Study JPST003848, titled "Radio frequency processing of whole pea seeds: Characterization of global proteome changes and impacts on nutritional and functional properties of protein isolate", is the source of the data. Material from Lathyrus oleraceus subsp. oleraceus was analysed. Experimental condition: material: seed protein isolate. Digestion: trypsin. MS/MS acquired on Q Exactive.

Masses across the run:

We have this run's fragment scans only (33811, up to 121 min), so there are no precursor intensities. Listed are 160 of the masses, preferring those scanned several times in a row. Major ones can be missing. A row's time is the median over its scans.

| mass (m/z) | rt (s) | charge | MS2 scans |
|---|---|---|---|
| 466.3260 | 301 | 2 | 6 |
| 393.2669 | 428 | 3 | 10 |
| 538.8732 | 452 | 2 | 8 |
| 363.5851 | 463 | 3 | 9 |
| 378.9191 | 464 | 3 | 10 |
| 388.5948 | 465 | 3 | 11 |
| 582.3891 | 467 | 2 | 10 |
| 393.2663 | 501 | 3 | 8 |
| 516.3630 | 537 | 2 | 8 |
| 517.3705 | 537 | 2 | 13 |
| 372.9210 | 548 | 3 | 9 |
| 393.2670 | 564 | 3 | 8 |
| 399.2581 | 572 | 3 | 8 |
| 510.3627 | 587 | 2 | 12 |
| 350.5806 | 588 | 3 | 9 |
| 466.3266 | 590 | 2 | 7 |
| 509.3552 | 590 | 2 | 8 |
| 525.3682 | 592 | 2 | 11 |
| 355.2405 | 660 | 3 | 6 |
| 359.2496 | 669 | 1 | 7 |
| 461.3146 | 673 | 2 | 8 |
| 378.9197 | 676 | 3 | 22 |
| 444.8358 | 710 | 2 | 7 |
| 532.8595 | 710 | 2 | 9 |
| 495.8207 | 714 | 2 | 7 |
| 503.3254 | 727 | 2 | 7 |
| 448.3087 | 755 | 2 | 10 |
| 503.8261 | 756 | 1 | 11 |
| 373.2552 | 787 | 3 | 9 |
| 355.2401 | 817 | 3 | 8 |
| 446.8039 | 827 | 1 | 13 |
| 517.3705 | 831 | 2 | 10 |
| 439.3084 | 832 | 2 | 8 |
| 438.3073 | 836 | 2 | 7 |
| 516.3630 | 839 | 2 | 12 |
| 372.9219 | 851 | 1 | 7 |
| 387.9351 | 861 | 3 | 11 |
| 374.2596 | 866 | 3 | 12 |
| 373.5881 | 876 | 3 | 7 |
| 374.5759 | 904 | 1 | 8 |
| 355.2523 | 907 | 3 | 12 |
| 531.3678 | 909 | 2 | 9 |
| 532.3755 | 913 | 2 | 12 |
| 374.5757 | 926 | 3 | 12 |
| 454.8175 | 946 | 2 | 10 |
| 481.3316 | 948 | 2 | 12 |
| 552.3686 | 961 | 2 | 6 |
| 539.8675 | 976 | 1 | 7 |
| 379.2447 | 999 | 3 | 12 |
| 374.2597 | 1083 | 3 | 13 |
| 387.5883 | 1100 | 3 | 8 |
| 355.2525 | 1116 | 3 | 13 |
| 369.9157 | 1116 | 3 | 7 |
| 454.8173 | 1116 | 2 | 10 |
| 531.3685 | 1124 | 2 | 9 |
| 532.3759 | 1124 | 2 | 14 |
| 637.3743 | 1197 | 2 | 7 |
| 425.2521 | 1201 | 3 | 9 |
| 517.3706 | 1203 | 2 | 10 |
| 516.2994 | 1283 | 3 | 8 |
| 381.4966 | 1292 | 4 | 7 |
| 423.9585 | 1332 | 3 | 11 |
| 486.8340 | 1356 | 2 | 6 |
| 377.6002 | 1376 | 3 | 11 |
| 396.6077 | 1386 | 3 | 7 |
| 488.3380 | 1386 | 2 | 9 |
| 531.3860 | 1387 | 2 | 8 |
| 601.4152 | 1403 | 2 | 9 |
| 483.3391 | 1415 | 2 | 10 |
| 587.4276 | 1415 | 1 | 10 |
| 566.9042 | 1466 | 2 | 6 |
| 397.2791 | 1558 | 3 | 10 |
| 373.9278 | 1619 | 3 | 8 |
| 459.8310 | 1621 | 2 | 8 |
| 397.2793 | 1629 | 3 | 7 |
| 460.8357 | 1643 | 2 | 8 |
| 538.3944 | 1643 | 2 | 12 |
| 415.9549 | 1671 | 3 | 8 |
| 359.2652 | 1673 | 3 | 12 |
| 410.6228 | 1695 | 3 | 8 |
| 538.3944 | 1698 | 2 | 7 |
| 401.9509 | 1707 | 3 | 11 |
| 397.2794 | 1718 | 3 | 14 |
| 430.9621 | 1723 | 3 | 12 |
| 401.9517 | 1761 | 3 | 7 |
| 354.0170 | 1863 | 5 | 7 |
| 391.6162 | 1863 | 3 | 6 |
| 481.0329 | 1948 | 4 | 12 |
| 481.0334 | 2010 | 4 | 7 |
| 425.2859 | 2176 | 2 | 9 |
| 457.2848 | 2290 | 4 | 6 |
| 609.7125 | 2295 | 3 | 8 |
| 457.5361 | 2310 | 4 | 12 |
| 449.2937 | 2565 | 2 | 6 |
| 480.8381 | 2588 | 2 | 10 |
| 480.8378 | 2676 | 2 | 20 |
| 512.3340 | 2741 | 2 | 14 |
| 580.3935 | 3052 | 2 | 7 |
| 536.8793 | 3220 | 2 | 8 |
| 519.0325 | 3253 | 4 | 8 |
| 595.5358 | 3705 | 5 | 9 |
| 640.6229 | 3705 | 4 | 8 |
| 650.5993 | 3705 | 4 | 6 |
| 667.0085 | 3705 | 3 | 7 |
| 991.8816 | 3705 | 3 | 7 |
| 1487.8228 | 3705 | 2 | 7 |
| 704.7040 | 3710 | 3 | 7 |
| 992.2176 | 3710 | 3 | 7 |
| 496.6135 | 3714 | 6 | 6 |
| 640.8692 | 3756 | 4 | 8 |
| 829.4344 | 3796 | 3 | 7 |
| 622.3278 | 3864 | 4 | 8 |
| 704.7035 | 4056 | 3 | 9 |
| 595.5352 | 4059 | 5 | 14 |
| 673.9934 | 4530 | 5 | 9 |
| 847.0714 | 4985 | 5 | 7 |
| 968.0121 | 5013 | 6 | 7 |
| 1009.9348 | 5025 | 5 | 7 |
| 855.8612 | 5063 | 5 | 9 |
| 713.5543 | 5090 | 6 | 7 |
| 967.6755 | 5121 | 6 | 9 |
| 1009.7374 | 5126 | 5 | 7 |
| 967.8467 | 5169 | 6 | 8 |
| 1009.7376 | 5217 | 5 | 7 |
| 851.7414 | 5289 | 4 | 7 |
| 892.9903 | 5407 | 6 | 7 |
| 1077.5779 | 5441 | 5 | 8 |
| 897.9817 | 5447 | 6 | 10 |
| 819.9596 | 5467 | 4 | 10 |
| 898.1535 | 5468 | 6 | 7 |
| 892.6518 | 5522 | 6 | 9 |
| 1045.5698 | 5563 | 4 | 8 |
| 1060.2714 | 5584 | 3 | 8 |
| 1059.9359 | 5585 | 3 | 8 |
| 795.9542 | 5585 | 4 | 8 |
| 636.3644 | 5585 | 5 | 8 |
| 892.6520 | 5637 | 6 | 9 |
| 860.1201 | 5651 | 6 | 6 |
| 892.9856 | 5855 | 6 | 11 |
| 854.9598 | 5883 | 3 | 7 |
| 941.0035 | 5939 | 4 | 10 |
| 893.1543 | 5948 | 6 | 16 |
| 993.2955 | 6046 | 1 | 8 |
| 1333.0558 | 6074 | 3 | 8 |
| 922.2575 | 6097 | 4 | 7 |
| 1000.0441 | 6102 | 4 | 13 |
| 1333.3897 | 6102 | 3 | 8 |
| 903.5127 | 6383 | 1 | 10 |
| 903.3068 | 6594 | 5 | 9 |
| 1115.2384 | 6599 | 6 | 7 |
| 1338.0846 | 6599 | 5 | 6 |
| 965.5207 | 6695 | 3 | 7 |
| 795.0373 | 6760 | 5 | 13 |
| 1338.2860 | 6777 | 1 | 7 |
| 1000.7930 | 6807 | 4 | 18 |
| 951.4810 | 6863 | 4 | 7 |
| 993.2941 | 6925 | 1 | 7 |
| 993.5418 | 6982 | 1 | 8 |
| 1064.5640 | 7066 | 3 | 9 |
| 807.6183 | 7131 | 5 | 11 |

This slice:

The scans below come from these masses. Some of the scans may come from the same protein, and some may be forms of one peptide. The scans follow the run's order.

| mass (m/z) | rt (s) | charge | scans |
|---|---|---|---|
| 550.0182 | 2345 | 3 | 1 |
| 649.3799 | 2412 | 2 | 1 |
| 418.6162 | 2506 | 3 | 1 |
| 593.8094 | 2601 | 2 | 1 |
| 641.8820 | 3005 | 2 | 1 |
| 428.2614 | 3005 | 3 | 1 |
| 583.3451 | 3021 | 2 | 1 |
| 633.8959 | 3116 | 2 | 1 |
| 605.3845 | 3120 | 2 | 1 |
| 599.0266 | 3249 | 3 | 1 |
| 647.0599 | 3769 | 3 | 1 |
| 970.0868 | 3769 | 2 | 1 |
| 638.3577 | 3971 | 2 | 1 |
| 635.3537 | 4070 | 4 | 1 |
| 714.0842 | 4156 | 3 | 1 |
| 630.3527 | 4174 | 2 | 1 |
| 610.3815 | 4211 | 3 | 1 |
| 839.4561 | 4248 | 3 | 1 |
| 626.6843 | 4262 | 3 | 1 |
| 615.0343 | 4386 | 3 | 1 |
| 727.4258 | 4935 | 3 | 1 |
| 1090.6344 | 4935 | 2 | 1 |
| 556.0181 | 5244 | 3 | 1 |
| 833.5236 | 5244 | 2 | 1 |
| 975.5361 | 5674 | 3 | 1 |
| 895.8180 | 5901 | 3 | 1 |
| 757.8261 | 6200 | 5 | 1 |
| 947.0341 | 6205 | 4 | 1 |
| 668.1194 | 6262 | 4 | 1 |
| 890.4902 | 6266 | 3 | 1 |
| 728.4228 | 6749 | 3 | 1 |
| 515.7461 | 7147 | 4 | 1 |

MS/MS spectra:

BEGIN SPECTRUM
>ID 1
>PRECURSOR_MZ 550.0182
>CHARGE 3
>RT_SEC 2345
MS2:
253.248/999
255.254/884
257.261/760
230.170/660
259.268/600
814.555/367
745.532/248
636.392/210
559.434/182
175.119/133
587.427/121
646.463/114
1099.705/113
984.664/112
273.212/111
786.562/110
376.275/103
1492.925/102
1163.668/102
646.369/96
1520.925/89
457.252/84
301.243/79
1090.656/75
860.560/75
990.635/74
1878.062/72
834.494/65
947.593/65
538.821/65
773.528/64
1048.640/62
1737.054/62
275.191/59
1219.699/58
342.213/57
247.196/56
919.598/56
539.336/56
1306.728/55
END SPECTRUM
Peptide candidates:
* [+229.1629]-K[+229.1629]LNPTPYK[+229.1629] | 99%
Labelled peaks: 230.170 -> cleaved tag, 376.275 -> y1, 539.336 -> y2, 559.434 -> a1, 587.427 -> b1, 636.392 -> y3, 786.562 -> a3, 814.555 -> b3, 834.494 -> y5

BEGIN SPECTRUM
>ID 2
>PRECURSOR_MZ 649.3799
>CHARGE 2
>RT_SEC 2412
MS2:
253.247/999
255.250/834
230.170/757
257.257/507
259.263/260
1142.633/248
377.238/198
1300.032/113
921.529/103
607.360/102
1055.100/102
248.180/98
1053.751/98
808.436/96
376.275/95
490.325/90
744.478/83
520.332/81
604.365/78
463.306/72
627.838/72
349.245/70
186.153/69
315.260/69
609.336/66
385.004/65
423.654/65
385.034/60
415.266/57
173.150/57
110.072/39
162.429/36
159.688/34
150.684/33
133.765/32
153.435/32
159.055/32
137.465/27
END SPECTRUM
Peptide candidates:
* [+229.1629]-FLNSSGSK[+229.1629] | 99%
Labelled peaks: 230.170 -> cleaved tag, 349.245 -> a1, 376.275 -> y1, 377.238 -> b1, 463.306 -> y2, 490.325 -> b2, 520.332 -> y3, 604.365 -> b3, 607.360 -> y4, 808.436 -> y6, 921.529 -> y7

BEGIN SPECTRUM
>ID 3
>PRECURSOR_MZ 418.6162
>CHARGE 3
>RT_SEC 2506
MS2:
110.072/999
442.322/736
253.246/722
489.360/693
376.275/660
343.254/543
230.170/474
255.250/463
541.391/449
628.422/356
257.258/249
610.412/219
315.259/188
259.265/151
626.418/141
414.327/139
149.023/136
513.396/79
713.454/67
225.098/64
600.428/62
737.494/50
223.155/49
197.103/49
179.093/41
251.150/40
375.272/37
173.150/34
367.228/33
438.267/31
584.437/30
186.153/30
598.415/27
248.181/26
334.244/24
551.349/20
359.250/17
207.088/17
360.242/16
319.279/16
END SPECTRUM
Peptide candidates:
* [+229.1629]-LVVSHLK[+229.1629] | 99%
Labelled peaks: 110.072 -> Imm-H, 197.103 -> internal-SH-CO, 207.088 -> internal-SH-H2O, 223.155 -> internal-HL-CO, 225.098 -> internal-SH, 230.170 -> cleaved tag, 251.150 -> internal-HL, 315.259 -> a1, 343.254 -> b1, 359.250 -> y1-NH3, 376.275 -> y1, 414.327 -> a2, 442.322 -> b2, 489.360 -> y2, 513.396 -> a3, 541.391 -> b3, 600.428 -> a4, 610.412 -> b4-H2O, 626.418 -> y3, 628.422 -> b4, 713.454 -> y4

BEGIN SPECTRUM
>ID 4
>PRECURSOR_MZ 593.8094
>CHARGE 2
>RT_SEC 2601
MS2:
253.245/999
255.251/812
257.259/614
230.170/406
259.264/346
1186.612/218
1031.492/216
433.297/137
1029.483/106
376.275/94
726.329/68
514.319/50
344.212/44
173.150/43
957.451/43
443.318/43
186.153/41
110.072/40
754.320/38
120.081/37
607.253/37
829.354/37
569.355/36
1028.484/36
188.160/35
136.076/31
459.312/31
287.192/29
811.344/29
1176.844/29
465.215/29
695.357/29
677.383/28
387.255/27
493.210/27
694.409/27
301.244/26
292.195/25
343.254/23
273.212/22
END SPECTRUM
Peptide candidates:
* [+229.1629]-GGC[+45.9877]GGFGK[+229.1629] | 90%
Labelled peaks: 120.081 -> Imm-F, 230.170 -> cleaved tag, 287.192 -> b1, 344.212 -> b2, 376.275 -> y1, 433.297 -> y2, 465.215 -> a3, 493.210 -> b3, 607.253 -> b5, 677.383 -> y5-NH3, 694.409 -> y5, 726.329 -> a6, 754.320 -> b6, 811.344 -> b7, 1186.612 -> prec

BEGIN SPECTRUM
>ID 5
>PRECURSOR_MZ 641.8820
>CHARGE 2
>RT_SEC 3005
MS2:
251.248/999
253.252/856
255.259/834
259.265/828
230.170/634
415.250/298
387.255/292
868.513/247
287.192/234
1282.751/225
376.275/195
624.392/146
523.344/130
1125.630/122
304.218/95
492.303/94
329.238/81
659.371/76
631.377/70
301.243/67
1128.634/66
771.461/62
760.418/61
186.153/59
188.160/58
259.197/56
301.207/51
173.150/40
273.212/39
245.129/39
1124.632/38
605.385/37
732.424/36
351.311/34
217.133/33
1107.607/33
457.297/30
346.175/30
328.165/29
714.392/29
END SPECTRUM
Peptide candidates:
* [+229.1629]-GQPFTFK[+229.1629] | 99%
Labelled peaks: 230.170 -> cleaved tag, 259.197 -> a1, 287.192 -> b1, 328.165 -> internal-PFT-H2O, 346.175 -> internal-PFT, 376.275 -> y1, 387.255 -> a2, 415.250 -> b2, 523.344 -> y2, 624.392 -> y3, 631.377 -> a4, 659.371 -> b4, 732.424 -> a5, 760.418 -> b5, 771.461 -> y4, 868.513 -> y5, 1282.751 -> prec

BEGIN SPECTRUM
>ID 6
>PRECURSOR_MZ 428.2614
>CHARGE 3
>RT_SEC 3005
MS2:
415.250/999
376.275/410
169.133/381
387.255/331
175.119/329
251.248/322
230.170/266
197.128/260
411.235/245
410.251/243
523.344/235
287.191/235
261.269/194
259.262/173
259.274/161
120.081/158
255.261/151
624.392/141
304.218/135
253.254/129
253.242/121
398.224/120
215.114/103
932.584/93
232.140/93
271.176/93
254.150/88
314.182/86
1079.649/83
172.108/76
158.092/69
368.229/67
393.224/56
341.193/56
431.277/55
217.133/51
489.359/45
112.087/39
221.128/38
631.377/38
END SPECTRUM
Same neutral mass as scan 5, at another charge and at about the same time. Recurring here: scan 5's b1, b2, y1, y2 and y3.
Peptide candidates:
* [+229.1629]-GQPFTFK[+229.1629] | 90%
Labelled peaks: 120.081 -> Imm-F, 230.170 -> cleaved tag, 287.191 -> b1, 376.275 -> y1, 387.255 -> a2, 398.224 -> b2-NH3, 415.250 -> b2, 523.344 -> y2, 624.392 -> y3

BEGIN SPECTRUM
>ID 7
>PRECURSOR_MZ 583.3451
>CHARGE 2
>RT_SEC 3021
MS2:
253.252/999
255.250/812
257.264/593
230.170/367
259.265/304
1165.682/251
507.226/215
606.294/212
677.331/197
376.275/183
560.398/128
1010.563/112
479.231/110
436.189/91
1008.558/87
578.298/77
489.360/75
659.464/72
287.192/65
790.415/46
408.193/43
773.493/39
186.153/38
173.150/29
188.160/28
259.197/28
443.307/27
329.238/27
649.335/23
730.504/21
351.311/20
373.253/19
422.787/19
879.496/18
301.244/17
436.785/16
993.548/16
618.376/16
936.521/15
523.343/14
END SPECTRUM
Peptide candidates: unknown

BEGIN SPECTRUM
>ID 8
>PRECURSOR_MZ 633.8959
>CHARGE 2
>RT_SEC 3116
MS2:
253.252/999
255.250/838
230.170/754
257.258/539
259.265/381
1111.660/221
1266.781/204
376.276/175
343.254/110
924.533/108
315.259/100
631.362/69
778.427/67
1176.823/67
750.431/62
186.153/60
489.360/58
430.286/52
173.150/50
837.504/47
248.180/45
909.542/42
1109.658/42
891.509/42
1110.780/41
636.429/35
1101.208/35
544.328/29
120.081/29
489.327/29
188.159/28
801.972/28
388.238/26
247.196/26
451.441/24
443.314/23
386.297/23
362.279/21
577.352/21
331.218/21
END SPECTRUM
Peptide candidates:
* [+229.1629]-ISSGGFLK[+229.1629] | 98%
Labelled peaks: 120.081 -> Imm-F, 230.170 -> cleaved tag, 315.259 -> a1, 343.254 -> b1, 376.276 -> y1, 430.286 -> b2, 489.327 -> a3, 489.360 -> y2, 631.362 -> b5, 636.429 -> y3, 750.431 -> a6, 778.427 -> b6, 837.504 -> y6, 891.509 -> b7, 924.533 -> y7, 1266.781 -> prec

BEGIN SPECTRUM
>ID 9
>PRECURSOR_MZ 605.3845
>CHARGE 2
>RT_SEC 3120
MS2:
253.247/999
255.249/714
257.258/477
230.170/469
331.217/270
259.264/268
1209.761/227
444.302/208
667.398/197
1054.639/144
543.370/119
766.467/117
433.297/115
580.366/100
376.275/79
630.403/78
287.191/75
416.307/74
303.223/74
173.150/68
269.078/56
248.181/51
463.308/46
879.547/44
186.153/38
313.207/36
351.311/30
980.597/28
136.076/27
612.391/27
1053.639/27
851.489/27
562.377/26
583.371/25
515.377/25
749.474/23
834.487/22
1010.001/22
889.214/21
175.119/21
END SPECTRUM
Peptide candidates:
* [+229.1629]-TIVSFGK[+229.1629] | 98%
Labelled peaks: 230.170 -> cleaved tag, 303.223 -> a1, 331.217 -> b1, 376.275 -> y1, 416.307 -> a2, 433.297 -> y2, 444.302 -> b2, 515.377 -> a3, 543.370 -> b3, 580.366 -> y3, 612.391 -> b4-H2O, 630.403 -> b4, 667.398 -> y4, 766.467 -> y5, 834.487 -> b6, 879.547 -> y6, 1209.761 -> prec

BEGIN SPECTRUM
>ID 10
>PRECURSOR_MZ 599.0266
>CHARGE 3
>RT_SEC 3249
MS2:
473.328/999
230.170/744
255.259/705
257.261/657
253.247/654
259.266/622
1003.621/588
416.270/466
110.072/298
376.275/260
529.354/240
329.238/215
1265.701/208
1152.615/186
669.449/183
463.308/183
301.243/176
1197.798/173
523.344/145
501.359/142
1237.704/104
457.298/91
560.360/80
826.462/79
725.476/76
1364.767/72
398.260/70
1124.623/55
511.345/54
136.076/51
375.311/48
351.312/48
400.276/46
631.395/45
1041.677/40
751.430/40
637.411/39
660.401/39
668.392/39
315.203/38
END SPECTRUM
Peptide candidates:
* [+229.1629]-GIGPNTGVPLHFK[+229.1629] | 90%
Labelled peaks: 110.072 -> Imm-H, 230.170 -> cleaved tag, 376.275 -> y1, 400.276 -> b2, 457.298 -> b3, 523.344 -> y2, 660.401 -> y3, 668.392 -> b5, 751.430 -> b6-H2O, 826.462 -> b7

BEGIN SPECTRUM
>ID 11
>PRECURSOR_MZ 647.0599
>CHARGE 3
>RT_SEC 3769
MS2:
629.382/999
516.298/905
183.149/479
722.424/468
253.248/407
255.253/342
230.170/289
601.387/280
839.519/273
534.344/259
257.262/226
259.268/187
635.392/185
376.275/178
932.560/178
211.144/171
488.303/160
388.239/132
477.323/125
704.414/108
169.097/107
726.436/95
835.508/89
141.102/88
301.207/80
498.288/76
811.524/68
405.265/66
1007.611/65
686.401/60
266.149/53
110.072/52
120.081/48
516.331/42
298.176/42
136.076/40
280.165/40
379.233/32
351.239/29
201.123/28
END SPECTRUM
Peptide candidates:
* [+229.1629]-ASQIPLPAPISTGTK[+229.1629] | 99%
Labelled peaks: 141.102 -> internal-PA-CO, 169.097 -> internal-PA, 183.149 -> internal-IP-CO, 201.123 -> internal-IS, 211.144 -> internal-IP, 230.170 -> cleaved tag, 266.149 -> internal-PAP, 280.165 -> internal-PIS-H2O, 298.176 -> internal-PIS, 301.207 -> b1, 376.275 -> y1, 379.233 -> internal-PLPA, 388.239 -> b2, 477.323 -> y2, 488.303 -> a3, 498.288 -> b3-H2O, 516.298 -> b3, 516.331 -> y3-H2O, 534.344 -> y3, 601.387 -> a4, 629.382 -> b4, 635.392 -> y4, 704.414 -> y5-H2O, 722.424 -> y5, 726.436 -> b5, 811.524 -> a6, 835.508 -> y6, 839.519 -> b6, 932.560 -> y7, 1007.611 -> b8

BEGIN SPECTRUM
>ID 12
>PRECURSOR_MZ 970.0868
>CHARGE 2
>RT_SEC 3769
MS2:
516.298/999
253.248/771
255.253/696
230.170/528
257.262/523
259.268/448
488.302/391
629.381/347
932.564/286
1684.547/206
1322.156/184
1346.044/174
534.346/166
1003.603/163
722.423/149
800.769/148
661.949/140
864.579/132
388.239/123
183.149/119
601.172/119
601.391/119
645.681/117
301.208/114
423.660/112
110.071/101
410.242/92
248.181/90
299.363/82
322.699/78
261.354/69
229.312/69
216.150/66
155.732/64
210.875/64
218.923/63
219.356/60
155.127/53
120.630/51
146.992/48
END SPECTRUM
The same neutral mass as scan 11, at another charge and at about the same time. The peaks in common include scan 11's b1, b2, b3, b4, y3, y5 and y7.
Peptide candidates:
* [+229.1629]-ASQIPLPAPISTGTK[+229.1629] | 99%
Labelled peaks: 230.170 -> cleaved tag, 301.208 -> b1, 388.239 -> b2, 488.302 -> a3, 516.298 -> b3, 534.346 -> y3, 601.391 -> a4, 629.381 -> b4, 722.423 -> y5, 932.564 -> y7, 1003.603 -> y8

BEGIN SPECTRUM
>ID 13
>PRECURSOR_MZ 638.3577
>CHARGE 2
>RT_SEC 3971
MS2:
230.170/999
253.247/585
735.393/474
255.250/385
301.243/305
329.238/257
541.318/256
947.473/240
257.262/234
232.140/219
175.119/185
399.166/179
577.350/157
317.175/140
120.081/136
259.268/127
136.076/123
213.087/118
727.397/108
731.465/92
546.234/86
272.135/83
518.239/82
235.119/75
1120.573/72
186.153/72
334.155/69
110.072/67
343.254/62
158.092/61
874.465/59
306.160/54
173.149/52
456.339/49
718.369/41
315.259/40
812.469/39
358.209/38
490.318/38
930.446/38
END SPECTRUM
Peptide candidates:
* [+229.1629]-VPDWFLNR | 99%
Labelled peaks: 120.081 -> Imm-F, 158.092 -> y1-NH3, 175.119 -> y1, 230.170 -> cleaved tag, 272.135 -> y2-NH3, 301.243 -> a1, 329.238 -> b1, 399.166 -> internal-PDW, 541.318 -> b3, 546.234 -> internal-PDWF, 718.369 -> y5-NH3, 727.397 -> b4, 735.393 -> y5, 874.465 -> b5, 930.446 -> y7-NH3, 947.473 -> y7

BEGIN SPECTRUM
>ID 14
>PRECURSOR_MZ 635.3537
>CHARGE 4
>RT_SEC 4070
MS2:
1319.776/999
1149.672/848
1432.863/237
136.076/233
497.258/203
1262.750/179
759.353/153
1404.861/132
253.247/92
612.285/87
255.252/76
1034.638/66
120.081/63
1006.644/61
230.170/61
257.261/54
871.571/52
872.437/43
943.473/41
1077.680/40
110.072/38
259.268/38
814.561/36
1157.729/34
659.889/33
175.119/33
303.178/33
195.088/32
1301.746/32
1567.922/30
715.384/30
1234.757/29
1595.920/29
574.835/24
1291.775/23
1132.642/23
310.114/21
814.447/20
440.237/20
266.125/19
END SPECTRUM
Peptide candidates:
* [+229.1629]-K[+229.1629]LNGYDLGLYAIFDGHAGR | 99%
Labelled peaks: 110.072 -> Imm-H, 120.081 -> Imm-F, 136.076 -> Imm-Y, 175.119 -> y1, 195.088 -> internal-GH, 230.170 -> cleaved tag, 266.125 -> internal-GHA, 303.178 -> y3, 310.114 -> internal-DGH, 440.237 -> y4, 497.258 -> y5, 612.285 -> y6, 759.353 -> y7, 814.561 -> b3, 871.571 -> b4, 872.437 -> y8, 943.473 -> y9, 1006.644 -> a5, 1034.638 -> b5, 1132.642 -> b6-NH3, 1149.672 -> b6, 1234.757 -> a7, 1262.750 -> b7, 1291.775 -> a8, 1319.776 -> b8, 1404.861 -> a9, 1432.863 -> b9, 1567.922 -> a10, 1595.920 -> b10

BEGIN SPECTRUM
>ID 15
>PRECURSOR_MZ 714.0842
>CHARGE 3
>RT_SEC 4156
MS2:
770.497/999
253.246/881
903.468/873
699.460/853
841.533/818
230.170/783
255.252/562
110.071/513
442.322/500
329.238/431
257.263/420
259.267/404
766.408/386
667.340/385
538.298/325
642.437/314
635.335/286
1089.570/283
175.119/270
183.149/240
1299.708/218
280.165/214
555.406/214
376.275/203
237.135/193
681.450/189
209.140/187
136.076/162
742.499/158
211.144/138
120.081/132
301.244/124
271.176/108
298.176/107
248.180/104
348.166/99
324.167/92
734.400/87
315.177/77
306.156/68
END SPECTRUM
Peptide candidates:
* [+229.1629]-VILSGAAPLSVHVESYLR | 99%
Labelled peaks: 110.071 -> Imm-H, 136.076 -> Imm-Y, 175.119 -> y1, 183.149 -> internal-PL-CO, 209.140 -> internal-VH-CO, 211.144 -> internal-PL, 230.170 -> cleaved tag, 237.135 -> internal-VH, 271.176 -> y2-NH3, 280.165 -> internal-PLS-H2O, 298.176 -> internal-PLS, 301.244 -> a1, 306.156 -> internal-SVH-H2O, 324.167 -> internal-SVH, 329.238 -> b1, 442.322 -> b2, 538.298 -> y4, 555.406 -> b3, 642.437 -> b4, 667.340 -> y5, 681.450 -> b5-H2O, 699.460 -> b5, 742.499 -> a6, 766.408 -> y6, 770.497 -> b6, 841.533 -> b7, 903.468 -> y7, 1089.570 -> y9, 1299.708 -> y11

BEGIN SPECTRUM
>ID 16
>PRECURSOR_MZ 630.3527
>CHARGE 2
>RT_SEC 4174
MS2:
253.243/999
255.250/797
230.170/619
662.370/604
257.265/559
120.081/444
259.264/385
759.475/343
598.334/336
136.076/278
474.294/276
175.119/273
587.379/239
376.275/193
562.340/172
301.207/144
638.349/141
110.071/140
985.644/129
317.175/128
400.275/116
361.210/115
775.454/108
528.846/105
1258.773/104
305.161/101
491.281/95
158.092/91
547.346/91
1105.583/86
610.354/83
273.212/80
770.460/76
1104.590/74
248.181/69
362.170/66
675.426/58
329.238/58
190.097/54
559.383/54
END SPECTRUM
Peptide candidates:
* [+229.1629]-AVFDLYFR | 99%
Labelled peaks: 120.081 -> Imm-F, 136.076 -> Imm-Y, 158.092 -> y1-NH3, 175.119 -> y1, 230.170 -> cleaved tag, 273.212 -> a1, 301.207 -> b1, 305.161 -> y2-NH3, 362.170 -> internal-VFD, 400.275 -> b2, 547.346 -> b3, 598.334 -> y4, 662.370 -> b4, 775.454 -> b5

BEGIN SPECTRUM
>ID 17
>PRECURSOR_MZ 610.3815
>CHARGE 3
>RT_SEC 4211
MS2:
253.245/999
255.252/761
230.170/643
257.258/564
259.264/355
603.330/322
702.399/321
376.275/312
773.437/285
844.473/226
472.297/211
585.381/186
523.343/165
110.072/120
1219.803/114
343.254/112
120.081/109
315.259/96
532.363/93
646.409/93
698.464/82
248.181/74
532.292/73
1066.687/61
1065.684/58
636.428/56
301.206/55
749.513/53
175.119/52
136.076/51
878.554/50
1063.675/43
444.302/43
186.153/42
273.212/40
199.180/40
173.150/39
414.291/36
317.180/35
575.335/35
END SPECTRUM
Peptide candidates:
* [+229.1629]-GGSTAVAAILINGVK[+229.1629] | 99%
Labelled peaks: 230.170 -> cleaved tag, 376.275 -> y1, 532.292 -> b4, 532.363 -> y3, 575.335 -> a5, 603.330 -> b5, 646.409 -> y4, 702.399 -> b6, 773.437 -> b7, 844.473 -> b8

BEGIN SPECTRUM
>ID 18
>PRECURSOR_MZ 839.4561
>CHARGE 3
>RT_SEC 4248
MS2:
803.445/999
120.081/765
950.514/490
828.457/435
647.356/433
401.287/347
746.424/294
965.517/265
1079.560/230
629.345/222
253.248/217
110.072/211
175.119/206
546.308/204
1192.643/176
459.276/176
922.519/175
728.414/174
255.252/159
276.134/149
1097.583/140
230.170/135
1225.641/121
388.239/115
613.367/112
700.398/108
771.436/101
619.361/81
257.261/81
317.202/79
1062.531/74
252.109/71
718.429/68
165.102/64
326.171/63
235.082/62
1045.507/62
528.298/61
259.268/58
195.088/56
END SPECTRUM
Peptide candidates:
* [+229.1629]-SAASTVGFFQVINHGASPDLLR | 99%
Labelled peaks: 110.072 -> Imm-H, 120.081 -> Imm-F, 175.119 -> y1, 195.088 -> internal-HG, 230.170 -> cleaved tag, 252.109 -> internal-NH, 276.134 -> internal-FQ, 317.202 -> b1, 326.171 -> internal-PDL, 388.239 -> b2, 401.287 -> y3, 459.276 -> b3, 528.298 -> b4-H2O, 546.308 -> b4, 613.367 -> y5, 619.361 -> a5, 629.345 -> b5-H2O, 647.356 -> b5, 700.398 -> y6, 718.429 -> a6, 728.414 -> b6-H2O, 746.424 -> b6, 771.436 -> y7, 803.445 -> b7, 828.457 -> y8, 922.519 -> a8, 950.514 -> b8, 965.517 -> y9, 1062.531 -> y10-NH3, 1079.560 -> y10, 1097.583 -> b9, 1192.643 -> y11, 1225.641 -> b10

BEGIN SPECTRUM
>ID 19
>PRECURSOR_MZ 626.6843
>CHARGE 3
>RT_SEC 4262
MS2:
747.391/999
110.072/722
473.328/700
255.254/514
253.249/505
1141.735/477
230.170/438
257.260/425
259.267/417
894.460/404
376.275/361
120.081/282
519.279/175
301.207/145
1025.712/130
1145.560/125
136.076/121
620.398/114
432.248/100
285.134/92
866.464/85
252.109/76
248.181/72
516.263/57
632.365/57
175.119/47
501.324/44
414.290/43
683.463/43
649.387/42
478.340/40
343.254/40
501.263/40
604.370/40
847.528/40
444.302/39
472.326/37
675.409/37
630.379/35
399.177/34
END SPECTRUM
Peptide candidates:
* [+229.1629]-AMSIDFHNLFPK[+229.1629] | 99%
Labelled peaks: 110.072 -> Imm-H, 120.081 -> Imm-F, 230.170 -> cleaved tag, 252.109 -> internal-HN, 285.134 -> internal-FH, 301.207 -> b1, 376.275 -> y1, 399.177 -> internal-FHN, 432.248 -> b2, 473.328 -> y2, 516.263 -> b7^2+, 519.279 -> b3, 604.370 -> a4, 620.398 -> y3, 632.365 -> b4, 747.391 -> b5, 847.528 -> y5, 866.464 -> a6, 894.460 -> b6, 1145.560 -> b8

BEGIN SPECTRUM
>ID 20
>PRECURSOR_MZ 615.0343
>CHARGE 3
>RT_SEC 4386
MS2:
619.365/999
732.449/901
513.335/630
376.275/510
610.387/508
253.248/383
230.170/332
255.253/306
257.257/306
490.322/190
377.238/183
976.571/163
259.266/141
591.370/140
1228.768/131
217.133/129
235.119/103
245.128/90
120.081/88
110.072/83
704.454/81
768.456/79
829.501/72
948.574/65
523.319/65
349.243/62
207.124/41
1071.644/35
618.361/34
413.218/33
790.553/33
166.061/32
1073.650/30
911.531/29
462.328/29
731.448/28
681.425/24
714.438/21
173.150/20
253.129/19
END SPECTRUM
Peptide candidates:
* [+229.1629]-FLELPFVSAPHK[+229.1629] | 99%
Labelled peaks: 110.072 -> Imm-H, 120.081 -> Imm-F, 207.124 -> internal-PH-CO, 217.133 -> internal-PF-CO, 230.170 -> cleaved tag, 235.119 -> internal-PH, 245.128 -> internal-PF, 349.243 -> a1, 376.275 -> y1, 377.238 -> b1, 462.328 -> a2, 490.322 -> b2, 513.335 -> y2, 591.370 -> a3, 610.387 -> y3, 619.365 -> b3, 681.425 -> y4, 704.454 -> a4, 714.438 -> b4-H2O, 732.449 -> b4, 768.456 -> y5, 829.501 -> b5, 948.574 -> a6, 976.571 -> b6

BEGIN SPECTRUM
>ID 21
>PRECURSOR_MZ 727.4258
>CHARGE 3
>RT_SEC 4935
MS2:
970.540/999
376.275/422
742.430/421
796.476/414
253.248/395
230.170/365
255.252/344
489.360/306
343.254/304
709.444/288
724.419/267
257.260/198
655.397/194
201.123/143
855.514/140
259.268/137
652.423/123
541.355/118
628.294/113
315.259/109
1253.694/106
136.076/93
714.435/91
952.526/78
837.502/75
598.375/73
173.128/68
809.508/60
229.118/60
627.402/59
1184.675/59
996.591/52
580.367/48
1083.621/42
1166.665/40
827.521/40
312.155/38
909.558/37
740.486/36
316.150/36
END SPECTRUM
Peptide candidates:
* [+229.1629]-LPTGGSLDITSISGYLK[+229.1629] | 99%
Labelled peaks: 136.076 -> Imm-Y, 173.128 -> internal-SL-CO, 201.123 -> internal-SL, 229.118 -> internal-LD, 230.170 -> cleaved tag, 315.259 -> a1, 316.150 -> internal-SLD, 343.254 -> b1, 376.275 -> y1, 489.360 -> y2, 541.355 -> b3, 580.367 -> b4-H2O, 598.375 -> b4, 627.402 -> a5, 652.423 -> y3, 655.397 -> b5, 709.444 -> y4, 714.435 -> a6, 724.419 -> b6-H2O, 742.430 -> b6, 796.476 -> y5, 827.521 -> a7, 837.502 -> b7-H2O, 855.514 -> b7, 909.558 -> y6, 952.526 -> b8-H2O, 970.540 -> b8, 996.591 -> y7, 1083.621 -> b9, 1166.665 -> b10-H2O, 1184.675 -> b10, 1253.694 -> b11-H2O

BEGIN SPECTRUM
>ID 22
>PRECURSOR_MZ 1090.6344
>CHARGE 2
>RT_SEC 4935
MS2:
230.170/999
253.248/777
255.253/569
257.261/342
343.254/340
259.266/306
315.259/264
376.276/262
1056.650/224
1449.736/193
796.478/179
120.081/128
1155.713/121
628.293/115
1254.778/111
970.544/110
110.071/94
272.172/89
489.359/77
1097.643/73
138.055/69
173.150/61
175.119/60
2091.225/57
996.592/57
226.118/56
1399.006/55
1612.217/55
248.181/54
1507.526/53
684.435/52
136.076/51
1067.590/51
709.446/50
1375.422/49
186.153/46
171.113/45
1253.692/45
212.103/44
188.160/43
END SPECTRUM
The same neutral mass as scan 21, at another charge and at about the same time. Shared peaks include scan 21's b1, b8, y1, y2, y4, y5 and y7.
Peptide candidates:
* [+229.1629]-LPTGGSLDITSISGYLK[+229.1629] | 99%
Labelled peaks: 136.076 -> Imm-Y, 230.170 -> cleaved tag, 315.259 -> a1, 343.254 -> b1, 376.276 -> y1, 489.359 -> y2, 709.446 -> y4, 796.478 -> y5, 970.544 -> b8, 996.592 -> y7, 1097.643 -> y8, 1253.692 -> b11-H2O

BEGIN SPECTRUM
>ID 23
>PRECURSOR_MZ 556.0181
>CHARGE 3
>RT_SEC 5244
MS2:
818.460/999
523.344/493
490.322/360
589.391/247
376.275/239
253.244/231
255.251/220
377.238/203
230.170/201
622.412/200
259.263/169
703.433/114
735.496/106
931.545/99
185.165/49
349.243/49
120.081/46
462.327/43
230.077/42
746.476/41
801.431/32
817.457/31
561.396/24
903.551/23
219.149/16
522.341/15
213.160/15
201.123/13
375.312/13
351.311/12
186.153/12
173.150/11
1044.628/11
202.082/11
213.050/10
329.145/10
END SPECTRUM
Peptide candidates:
* [+229.1629]-FLVNDILVFK[+229.1629] | 99%
Labelled peaks: 120.081 -> Imm-F, 185.165 -> internal-LV-CO, 202.082 -> internal-ND-CO, 213.160 -> internal-LV, 230.077 -> internal-ND, 230.170 -> cleaved tag, 329.145 -> internal-VND, 349.243 -> a1, 376.275 -> y1, 377.238 -> b1, 462.327 -> a2, 490.322 -> b2, 523.344 -> y2, 561.396 -> a3, 589.391 -> b3, 622.412 -> y3, 703.433 -> b4, 735.496 -> y4, 801.431 -> b5-NH3, 818.460 -> b5, 903.551 -> a6, 931.545 -> b6, 1044.628 -> b7

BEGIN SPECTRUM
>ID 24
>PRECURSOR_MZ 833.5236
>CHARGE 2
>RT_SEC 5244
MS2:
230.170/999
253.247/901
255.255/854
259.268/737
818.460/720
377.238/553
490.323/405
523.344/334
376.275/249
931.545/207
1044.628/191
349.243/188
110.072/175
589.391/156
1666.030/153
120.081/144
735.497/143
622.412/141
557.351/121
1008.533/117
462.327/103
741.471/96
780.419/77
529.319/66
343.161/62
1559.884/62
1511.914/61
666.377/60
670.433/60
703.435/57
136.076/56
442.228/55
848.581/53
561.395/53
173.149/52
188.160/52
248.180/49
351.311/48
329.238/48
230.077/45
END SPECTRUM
The same neutral mass as scan 23, in a different charge state and at about the same time. Recurring here: scan 23's b4, b5, b6, b7, y1, y2, y3 and y4.
Peptide candidates:
* [+229.1629]-FLVNDILVFK[+229.1629] | 99%
Labelled peaks: 120.081 -> Imm-F, 230.077 -> internal-ND, 230.170 -> cleaved tag, 343.161 -> internal-NDI, 349.243 -> a1, 376.275 -> y1, 377.238 -> b1, 442.228 -> internal-LVND, 462.327 -> a2, 490.323 -> b2, 523.344 -> y2, 561.395 -> a3, 589.391 -> b3, 622.412 -> y3, 703.435 -> b4, 735.497 -> y4, 818.460 -> b5, 848.581 -> y5, 931.545 -> b6, 1044.628 -> b7, 1666.030 -> prec

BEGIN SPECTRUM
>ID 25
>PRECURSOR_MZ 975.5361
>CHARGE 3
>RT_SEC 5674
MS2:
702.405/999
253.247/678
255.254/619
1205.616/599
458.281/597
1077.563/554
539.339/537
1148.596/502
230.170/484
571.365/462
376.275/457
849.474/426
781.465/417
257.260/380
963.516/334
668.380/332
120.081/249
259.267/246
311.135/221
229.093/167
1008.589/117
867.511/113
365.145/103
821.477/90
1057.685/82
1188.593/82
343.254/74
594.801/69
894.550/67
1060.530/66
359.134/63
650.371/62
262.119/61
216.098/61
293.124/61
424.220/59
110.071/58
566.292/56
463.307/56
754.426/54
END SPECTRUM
Peptide candidates:
* [+229.1629]-LDIMFNNAGILGVNNTNILEYK[+229.1629] | 99%
Labelled peaks: 120.081 -> Imm-F, 216.098 -> internal-NT, 229.093 -> internal-NN, 230.170 -> cleaved tag, 262.119 -> internal-FN, 343.254 -> b1, 376.275 -> y1, 458.281 -> b2, 539.339 -> y2, 571.365 -> b3, 650.371 -> y3-H2O, 668.380 -> y3, 702.405 -> b4, 781.465 -> y4, 821.477 -> a5, 849.474 -> b5, 894.550 -> y5, 963.516 -> b6, 1008.589 -> y6, 1060.530 -> b7-NH3, 1077.563 -> b7, 1148.596 -> b8, 1188.593 -> b9-NH3, 1205.616 -> b9

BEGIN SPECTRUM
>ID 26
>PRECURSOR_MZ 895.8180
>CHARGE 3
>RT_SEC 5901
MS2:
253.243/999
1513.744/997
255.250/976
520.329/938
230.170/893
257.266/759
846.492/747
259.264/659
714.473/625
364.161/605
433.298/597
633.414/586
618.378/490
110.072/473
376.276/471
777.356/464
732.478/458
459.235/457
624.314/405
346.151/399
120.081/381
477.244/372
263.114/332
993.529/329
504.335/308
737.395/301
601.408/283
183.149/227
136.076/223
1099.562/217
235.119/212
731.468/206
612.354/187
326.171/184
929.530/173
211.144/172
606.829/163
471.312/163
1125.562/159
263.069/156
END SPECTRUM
Peptide candidates:
* [+229.1629]-AIGFIDM[+15.9949]MIDYSIANAPLQK[+229.1629] | 90%
Labelled peaks: 120.081 -> Imm-F, 136.076 -> Imm-Y, 230.170 -> cleaved tag, 376.276 -> y1, 471.312 -> b3, 504.335 -> y2, 618.378 -> b4, 714.473 -> y4, 731.468 -> b5, 846.492 -> b6, 929.530 -> b7-CH4SO, 993.529 -> b7, 1099.562 -> y17-NH3^2+

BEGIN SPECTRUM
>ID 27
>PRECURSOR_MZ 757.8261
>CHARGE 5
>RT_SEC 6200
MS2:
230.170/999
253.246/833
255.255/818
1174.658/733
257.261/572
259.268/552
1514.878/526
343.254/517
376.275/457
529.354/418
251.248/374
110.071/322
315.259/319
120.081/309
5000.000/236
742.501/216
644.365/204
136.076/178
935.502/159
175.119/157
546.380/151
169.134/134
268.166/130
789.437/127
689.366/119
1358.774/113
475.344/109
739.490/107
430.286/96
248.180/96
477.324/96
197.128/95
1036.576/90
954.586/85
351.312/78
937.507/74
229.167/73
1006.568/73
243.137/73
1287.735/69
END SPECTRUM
Peptide candidates:
* [+229.1629]-SLVPLSQVELLLPVAIGDYSDFFTSLHHTK[+229.1629] | 60%
Labelled peaks: 110.071 -> Imm-H, 120.081 -> Imm-F, 136.076 -> Imm-Y, 230.170 -> cleaved tag, 376.275 -> y1, 430.286 -> b2, 477.324 -> y2, 529.354 -> b3, 739.490 -> b5, 954.586 -> b7

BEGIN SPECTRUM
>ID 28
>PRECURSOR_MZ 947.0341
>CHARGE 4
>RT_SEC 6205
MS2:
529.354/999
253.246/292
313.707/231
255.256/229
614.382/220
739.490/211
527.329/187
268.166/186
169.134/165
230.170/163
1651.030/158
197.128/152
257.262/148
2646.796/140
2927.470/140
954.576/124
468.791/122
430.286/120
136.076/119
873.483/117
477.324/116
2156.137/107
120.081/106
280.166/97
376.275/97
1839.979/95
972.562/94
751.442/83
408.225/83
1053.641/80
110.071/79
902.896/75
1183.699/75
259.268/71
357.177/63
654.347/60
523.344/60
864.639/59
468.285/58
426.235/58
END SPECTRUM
Peptide candidates:
* [+229.1629]-SLVPLSQVELLLPVAIGDYSDFFTSLHHTK[+229.1629] | 90%
Labelled peaks: 110.071 -> Imm-H, 120.081 -> Imm-F, 136.076 -> Imm-Y, 169.134 -> internal-VP-CO, 197.128 -> internal-VP, 230.170 -> cleaved tag, 268.166 -> internal-PVA, 357.177 -> internal-QVE, 376.275 -> y1, 426.235 -> internal-PLSQ, 430.286 -> b2, 477.324 -> y2, 529.354 -> b3, 614.382 -> y3, 654.347 -> internal-PLSQVE, 739.490 -> b5, 751.442 -> y4, 954.576 -> b7, 1053.641 -> b8

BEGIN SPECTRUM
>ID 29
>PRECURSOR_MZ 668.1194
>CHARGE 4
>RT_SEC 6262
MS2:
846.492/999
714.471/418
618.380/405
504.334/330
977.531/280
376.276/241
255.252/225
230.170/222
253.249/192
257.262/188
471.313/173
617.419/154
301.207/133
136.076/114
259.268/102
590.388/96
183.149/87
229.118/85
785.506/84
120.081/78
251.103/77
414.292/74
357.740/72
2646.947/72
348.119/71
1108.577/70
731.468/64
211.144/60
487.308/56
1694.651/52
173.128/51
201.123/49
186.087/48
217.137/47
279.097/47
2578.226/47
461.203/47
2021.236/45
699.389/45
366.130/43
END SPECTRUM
Relative to scan 26, this peptide measures about 15.98 Da lighter. Recurring here: scan 26's b3, b4, b5, b6, y1, y2 and y4. Moved by the same mass: scan 26's b7 to 977.531.
Peptide candidates:
* [+229.1629]-AIGFIDMMIDYSIANAPLQK[+229.1629] | 99%
Labelled peaks: 120.081 -> Imm-F, 136.076 -> Imm-Y, 173.128 -> internal-SI-CO, 183.149 -> internal-PL-CO, 186.087 -> internal-AN, 201.123 -> internal-SI, 211.144 -> internal-PL, 229.118 -> internal-ID, 230.170 -> cleaved tag, 251.103 -> internal-YS, 279.097 -> internal-DY, 301.207 -> b1, 348.119 -> internal-DYS-H2O, 357.740 -> y4^2+, 366.130 -> internal-DYS, 376.276 -> y1, 414.292 -> b2, 471.313 -> b3, 487.308 -> y2-NH3, 504.334 -> y2, 590.388 -> a4, 617.419 -> y3, 618.380 -> b4, 714.471 -> y4, 731.468 -> b5, 785.506 -> y5, 846.492 -> b6, 977.531 -> b7, 1108.577 -> b8

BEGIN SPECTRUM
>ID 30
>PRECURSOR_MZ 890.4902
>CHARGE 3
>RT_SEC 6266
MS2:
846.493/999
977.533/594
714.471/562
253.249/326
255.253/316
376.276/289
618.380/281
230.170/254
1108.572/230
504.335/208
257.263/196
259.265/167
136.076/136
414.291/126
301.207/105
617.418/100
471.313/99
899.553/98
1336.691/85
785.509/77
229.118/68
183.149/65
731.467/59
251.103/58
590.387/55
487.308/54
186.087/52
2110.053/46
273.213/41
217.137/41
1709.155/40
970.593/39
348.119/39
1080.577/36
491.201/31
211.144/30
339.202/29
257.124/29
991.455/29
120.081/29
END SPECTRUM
Same neutral mass as scan 29, at another charge and at about the same time. The peaks in common include that scan's b6, b7, b8, y1, y2, y3, y4 and y5.
Peptide candidates:
* [+229.1629]-AIGFIDMMIDYSIANAPLQK[+229.1629] | 99%
Labelled peaks: 120.081 -> Imm-F, 136.076 -> Imm-Y, 183.149 -> internal-PL-CO, 186.087 -> internal-AN, 211.144 -> internal-PL, 229.118 -> internal-ID, 230.170 -> cleaved tag, 251.103 -> internal-YS, 257.124 -> internal-ANA, 273.213 -> a1, 301.207 -> b1, 339.202 -> internal-PLQ, 376.276 -> y1, 414.291 -> b2, 471.313 -> b3, 487.308 -> y2-NH3, 491.201 -> internal-IDMM, 504.335 -> y2, 590.387 -> a4, 617.418 -> y3, 618.380 -> b4, 714.471 -> y4, 731.467 -> b5, 785.509 -> y5, 846.493 -> b6, 899.553 -> y6, 970.593 -> y7, 977.533 -> b7, 1080.577 -> a8, 1108.572 -> b8, 1336.691 -> b10

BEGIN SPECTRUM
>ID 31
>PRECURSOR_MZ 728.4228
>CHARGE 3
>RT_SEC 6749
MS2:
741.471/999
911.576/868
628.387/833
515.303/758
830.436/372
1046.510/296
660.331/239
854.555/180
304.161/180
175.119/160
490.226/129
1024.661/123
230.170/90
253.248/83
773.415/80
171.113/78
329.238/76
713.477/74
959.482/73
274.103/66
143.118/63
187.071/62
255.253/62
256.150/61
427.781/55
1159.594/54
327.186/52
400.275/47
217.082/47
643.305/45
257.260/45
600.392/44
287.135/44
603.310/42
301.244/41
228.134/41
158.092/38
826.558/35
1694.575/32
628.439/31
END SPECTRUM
Peptide candidates:
* [+229.1629]-VADILLGLLSEGLGLGEER | 99%
Labelled peaks: 143.118 -> internal-LG-CO, 158.092 -> y1-NH3, 171.113 -> internal-LG, 175.119 -> y1, 187.071 -> internal-AD, 217.082 -> internal-SE, 228.134 -> internal-GLG, 230.170 -> cleaved tag, 274.103 -> internal-SEG, 287.135 -> y2-NH3, 301.244 -> a1, 304.161 -> y2, 329.238 -> b1, 400.275 -> b2, 490.226 -> y4, 515.303 -> b3, 600.392 -> a4, 603.310 -> y5, 628.387 -> b4, 643.305 -> y6-NH3, 660.331 -> y6, 713.477 -> a5, 741.471 -> b5, 773.415 -> y7, 826.558 -> a6, 830.436 -> y8, 854.555 -> b6, 911.576 -> b7, 959.482 -> y9, 1024.661 -> b8, 1046.510 -> y10, 1159.594 -> y11

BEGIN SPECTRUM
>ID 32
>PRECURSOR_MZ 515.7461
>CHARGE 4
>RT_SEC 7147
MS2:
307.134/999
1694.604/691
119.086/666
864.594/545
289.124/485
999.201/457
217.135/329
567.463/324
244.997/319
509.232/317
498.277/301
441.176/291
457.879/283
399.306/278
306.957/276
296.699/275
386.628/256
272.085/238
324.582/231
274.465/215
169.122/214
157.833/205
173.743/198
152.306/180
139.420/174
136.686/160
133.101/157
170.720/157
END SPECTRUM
Peptide candidates: no reliable match

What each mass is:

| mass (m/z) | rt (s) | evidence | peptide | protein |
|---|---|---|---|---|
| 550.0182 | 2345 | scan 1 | [+229.1629]-K[+229.1629]LNPTPYK[+229.1629] | Nicotinate phosphoribosyltransferase (A0A9D4XFS7) |
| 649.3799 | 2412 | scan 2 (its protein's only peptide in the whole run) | [+229.1629]-FLNSSGSK[+229.1629] | Phosphoglucan phosphatase lsf1 (A0A9D5B073) (rests on one peptide) |
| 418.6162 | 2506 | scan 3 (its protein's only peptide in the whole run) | [+229.1629]-LVVSHLK[+229.1629] | Glycosyltransferase (A0A9D4YFM0) (rests on one peptide) |
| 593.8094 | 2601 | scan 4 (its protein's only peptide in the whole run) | [+229.1629]-GGC[+45.9877]GGFGK[+229.1629] | 4-hydroxyphenylpyruvate dioxygenase (A0A9D5B8M1) (rests on one peptide) |
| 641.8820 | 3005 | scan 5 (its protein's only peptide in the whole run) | [+229.1629]-GQPFTFK[+229.1629] | MD-2-related lipid-recognition domain-containing protein (A0A9D4Y7C8) (rests on one peptide) |
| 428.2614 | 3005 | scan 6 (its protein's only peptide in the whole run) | [+229.1629]-GQPFTFK[+229.1629] | MD-2-related lipid-recognition domain-containing protein (A0A9D4Y7C8) (rests on one peptide) |
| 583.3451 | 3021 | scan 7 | unlabelled | - |
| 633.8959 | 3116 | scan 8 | [+229.1629]-ISSGGFLK[+229.1629] | Long-chain-fatty-acid--CoA ligase (A0A9D5BD63) |
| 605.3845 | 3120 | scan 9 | [+229.1629]-TIVSFGK[+229.1629] | Long-chain-fatty-acid--CoA ligase (A0A9D5BD63) |
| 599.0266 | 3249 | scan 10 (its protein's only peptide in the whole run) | [+229.1629]-GIGPNTGVPLHFK[+229.1629] | peptidylprolyl isomerase (A0A9D4XBJ8) (rests on one peptide) |
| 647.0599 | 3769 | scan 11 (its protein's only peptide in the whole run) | [+229.1629]-ASQIPLPAPISTGTK[+229.1629] | Calcyclin-binding protein (A0A9D4ZX73) (rests on one peptide) |
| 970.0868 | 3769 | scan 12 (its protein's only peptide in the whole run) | [+229.1629]-ASQIPLPAPISTGTK[+229.1629] | Calcyclin-binding protein (A0A9D4ZX73) (rests on one peptide) |
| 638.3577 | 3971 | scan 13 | [+229.1629]-VPDWFLNR | Ribosomal 40S subunit protein S18A (A0A9D4WC46) |
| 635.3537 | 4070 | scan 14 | [+229.1629]-K[+229.1629]LNGYDLGLYAIFDGHAGR | protein-serine/threonine phosphatase (A0A9D4ZU94) |
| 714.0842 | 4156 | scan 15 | [+229.1629]-VILSGAAPLSVHVESYLR | Long-chain-fatty-acid--CoA ligase (A0A9D5BD63) |
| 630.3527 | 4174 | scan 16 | [+229.1629]-AVFDLYFR | Nicotinate phosphoribosyltransferase (A0A9D4XFS7) |
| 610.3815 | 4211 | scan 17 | [+229.1629]-GGSTAVAAILINGVK[+229.1629] | protein-serine/threonine phosphatase (A0A9D4ZU94) |
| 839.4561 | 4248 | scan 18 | [+229.1629]-SAASTVGFFQVINHGASPDLLR | Fe2OG dioxygenase domain-containing protein (A0A9D4W1Y6) |
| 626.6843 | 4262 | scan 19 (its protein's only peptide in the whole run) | [+229.1629]-AMSIDFHNLFPK[+229.1629] | Pathoproteinsis- protein 10 (A0A9D5BMI6) (rests on one peptide) |
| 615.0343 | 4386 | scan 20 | [+229.1629]-FLELPFVSAPHK[+229.1629] | Red chlorophyll catabolite reductase (A0A9D4Y5M4) |
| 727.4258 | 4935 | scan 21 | [+229.1629]-LPTGGSLDITSISGYLK[+229.1629] | Red chlorophyll catabolite reductase (A0A9D4Y5M4) |
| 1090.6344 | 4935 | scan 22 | [+229.1629]-LPTGGSLDITSISGYLK[+229.1629] | Red chlorophyll catabolite reductase (A0A9D4Y5M4) |
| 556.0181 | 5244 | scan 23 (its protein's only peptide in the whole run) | [+229.1629]-FLVNDILVFK[+229.1629] | Phytocyanin domain-containing protein (A0A9D4XKN2) (rests on one peptide) |
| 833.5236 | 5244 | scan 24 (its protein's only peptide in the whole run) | [+229.1629]-FLVNDILVFK[+229.1629] | Phytocyanin domain-containing protein (A0A9D4XKN2) (rests on one peptide) |
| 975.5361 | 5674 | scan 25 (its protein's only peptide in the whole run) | [+229.1629]-LDIMFNNAGILGVNNTNILEYK[+229.1629] | Secoisolariciresinol dehydrogenase-like (A0A9D4VR44) (rests on one peptide) |
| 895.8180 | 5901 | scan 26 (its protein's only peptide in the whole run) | [+229.1629]-AIGFIDM[+15.9949]MIDYSIANAPLQK[+229.1629] | Enoyl-[acyl-carrier-protein] reductase [NADH], chloroplastic (A0A9D4VSL7) (rests on one peptide) |
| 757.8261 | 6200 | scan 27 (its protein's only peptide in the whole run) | [+229.1629]-SLVPLSQVELLLPVAIGDYSDFFTSLHHTK[+229.1629] (uncertain) | Fumarylacetoacetase (A0A9D5BNZ5), if the peptide is right (rests on one peptide) |
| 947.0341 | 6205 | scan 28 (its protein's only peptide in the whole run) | [+229.1629]-SLVPLSQVELLLPVAIGDYSDFFTSLHHTK[+229.1629] | Fumarylacetoacetase (A0A9D5BNZ5) (rests on one peptide) |
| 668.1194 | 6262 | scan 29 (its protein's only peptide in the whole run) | [+229.1629]-AIGFIDMMIDYSIANAPLQK[+229.1629] | Enoyl-[acyl-carrier-protein] reductase [NADH], chloroplastic (A0A9D4VSL7) (rests on one peptide) |
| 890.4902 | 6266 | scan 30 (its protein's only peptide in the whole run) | [+229.1629]-AIGFIDMMIDYSIANAPLQK[+229.1629] | Enoyl-[acyl-carrier-protein] reductase [NADH], chloroplastic (A0A9D4VSL7) (rests on one peptide) |
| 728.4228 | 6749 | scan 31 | [+229.1629]-VADILLGLLSEGLGLGEER | Fe2OG dioxygenase domain-containing protein (A0A9D4W1Y6) |
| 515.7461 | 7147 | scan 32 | unlabelled | - |

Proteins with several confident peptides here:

- Scans 1 and 16: 2 peptides of Nicotinate phosphoribosyltransferase (KIW84_042641, A0A9D4XFS7). These scans cover residues 51-58 and 525-532 of its 557 residues.
- Scans 8, 9 and 15: 3 peptides of Long-chain-fatty-acid--CoA ligase (KIW84_025425, A0A9D5BD63). These scans cover residues 177-183, 336-343 and 389-406 of its 662 residues.
- Scans 14 and 17: 2 peptides of protein-serine/threonine phosphatase (KIW84_072364, A0A9D4ZU94). These scans cover residues 98-116 and 164-178 of its 320 residues.
- Scans 18 and 31: 2 peptides of Fe2OG dioxygenase domain-containing protein (KIW84_061262, A0A9D4W1Y6). These scans cover residues 86-107 and 188-206 of its 364 residues.
- Scans 20, 21 and 22: 2 peptides of Red chlorophyll catabolite reductase (KIW84_020171, A0A9D4Y5M4). These scans cover residues 57-68 and 132-148 of its 322 residues.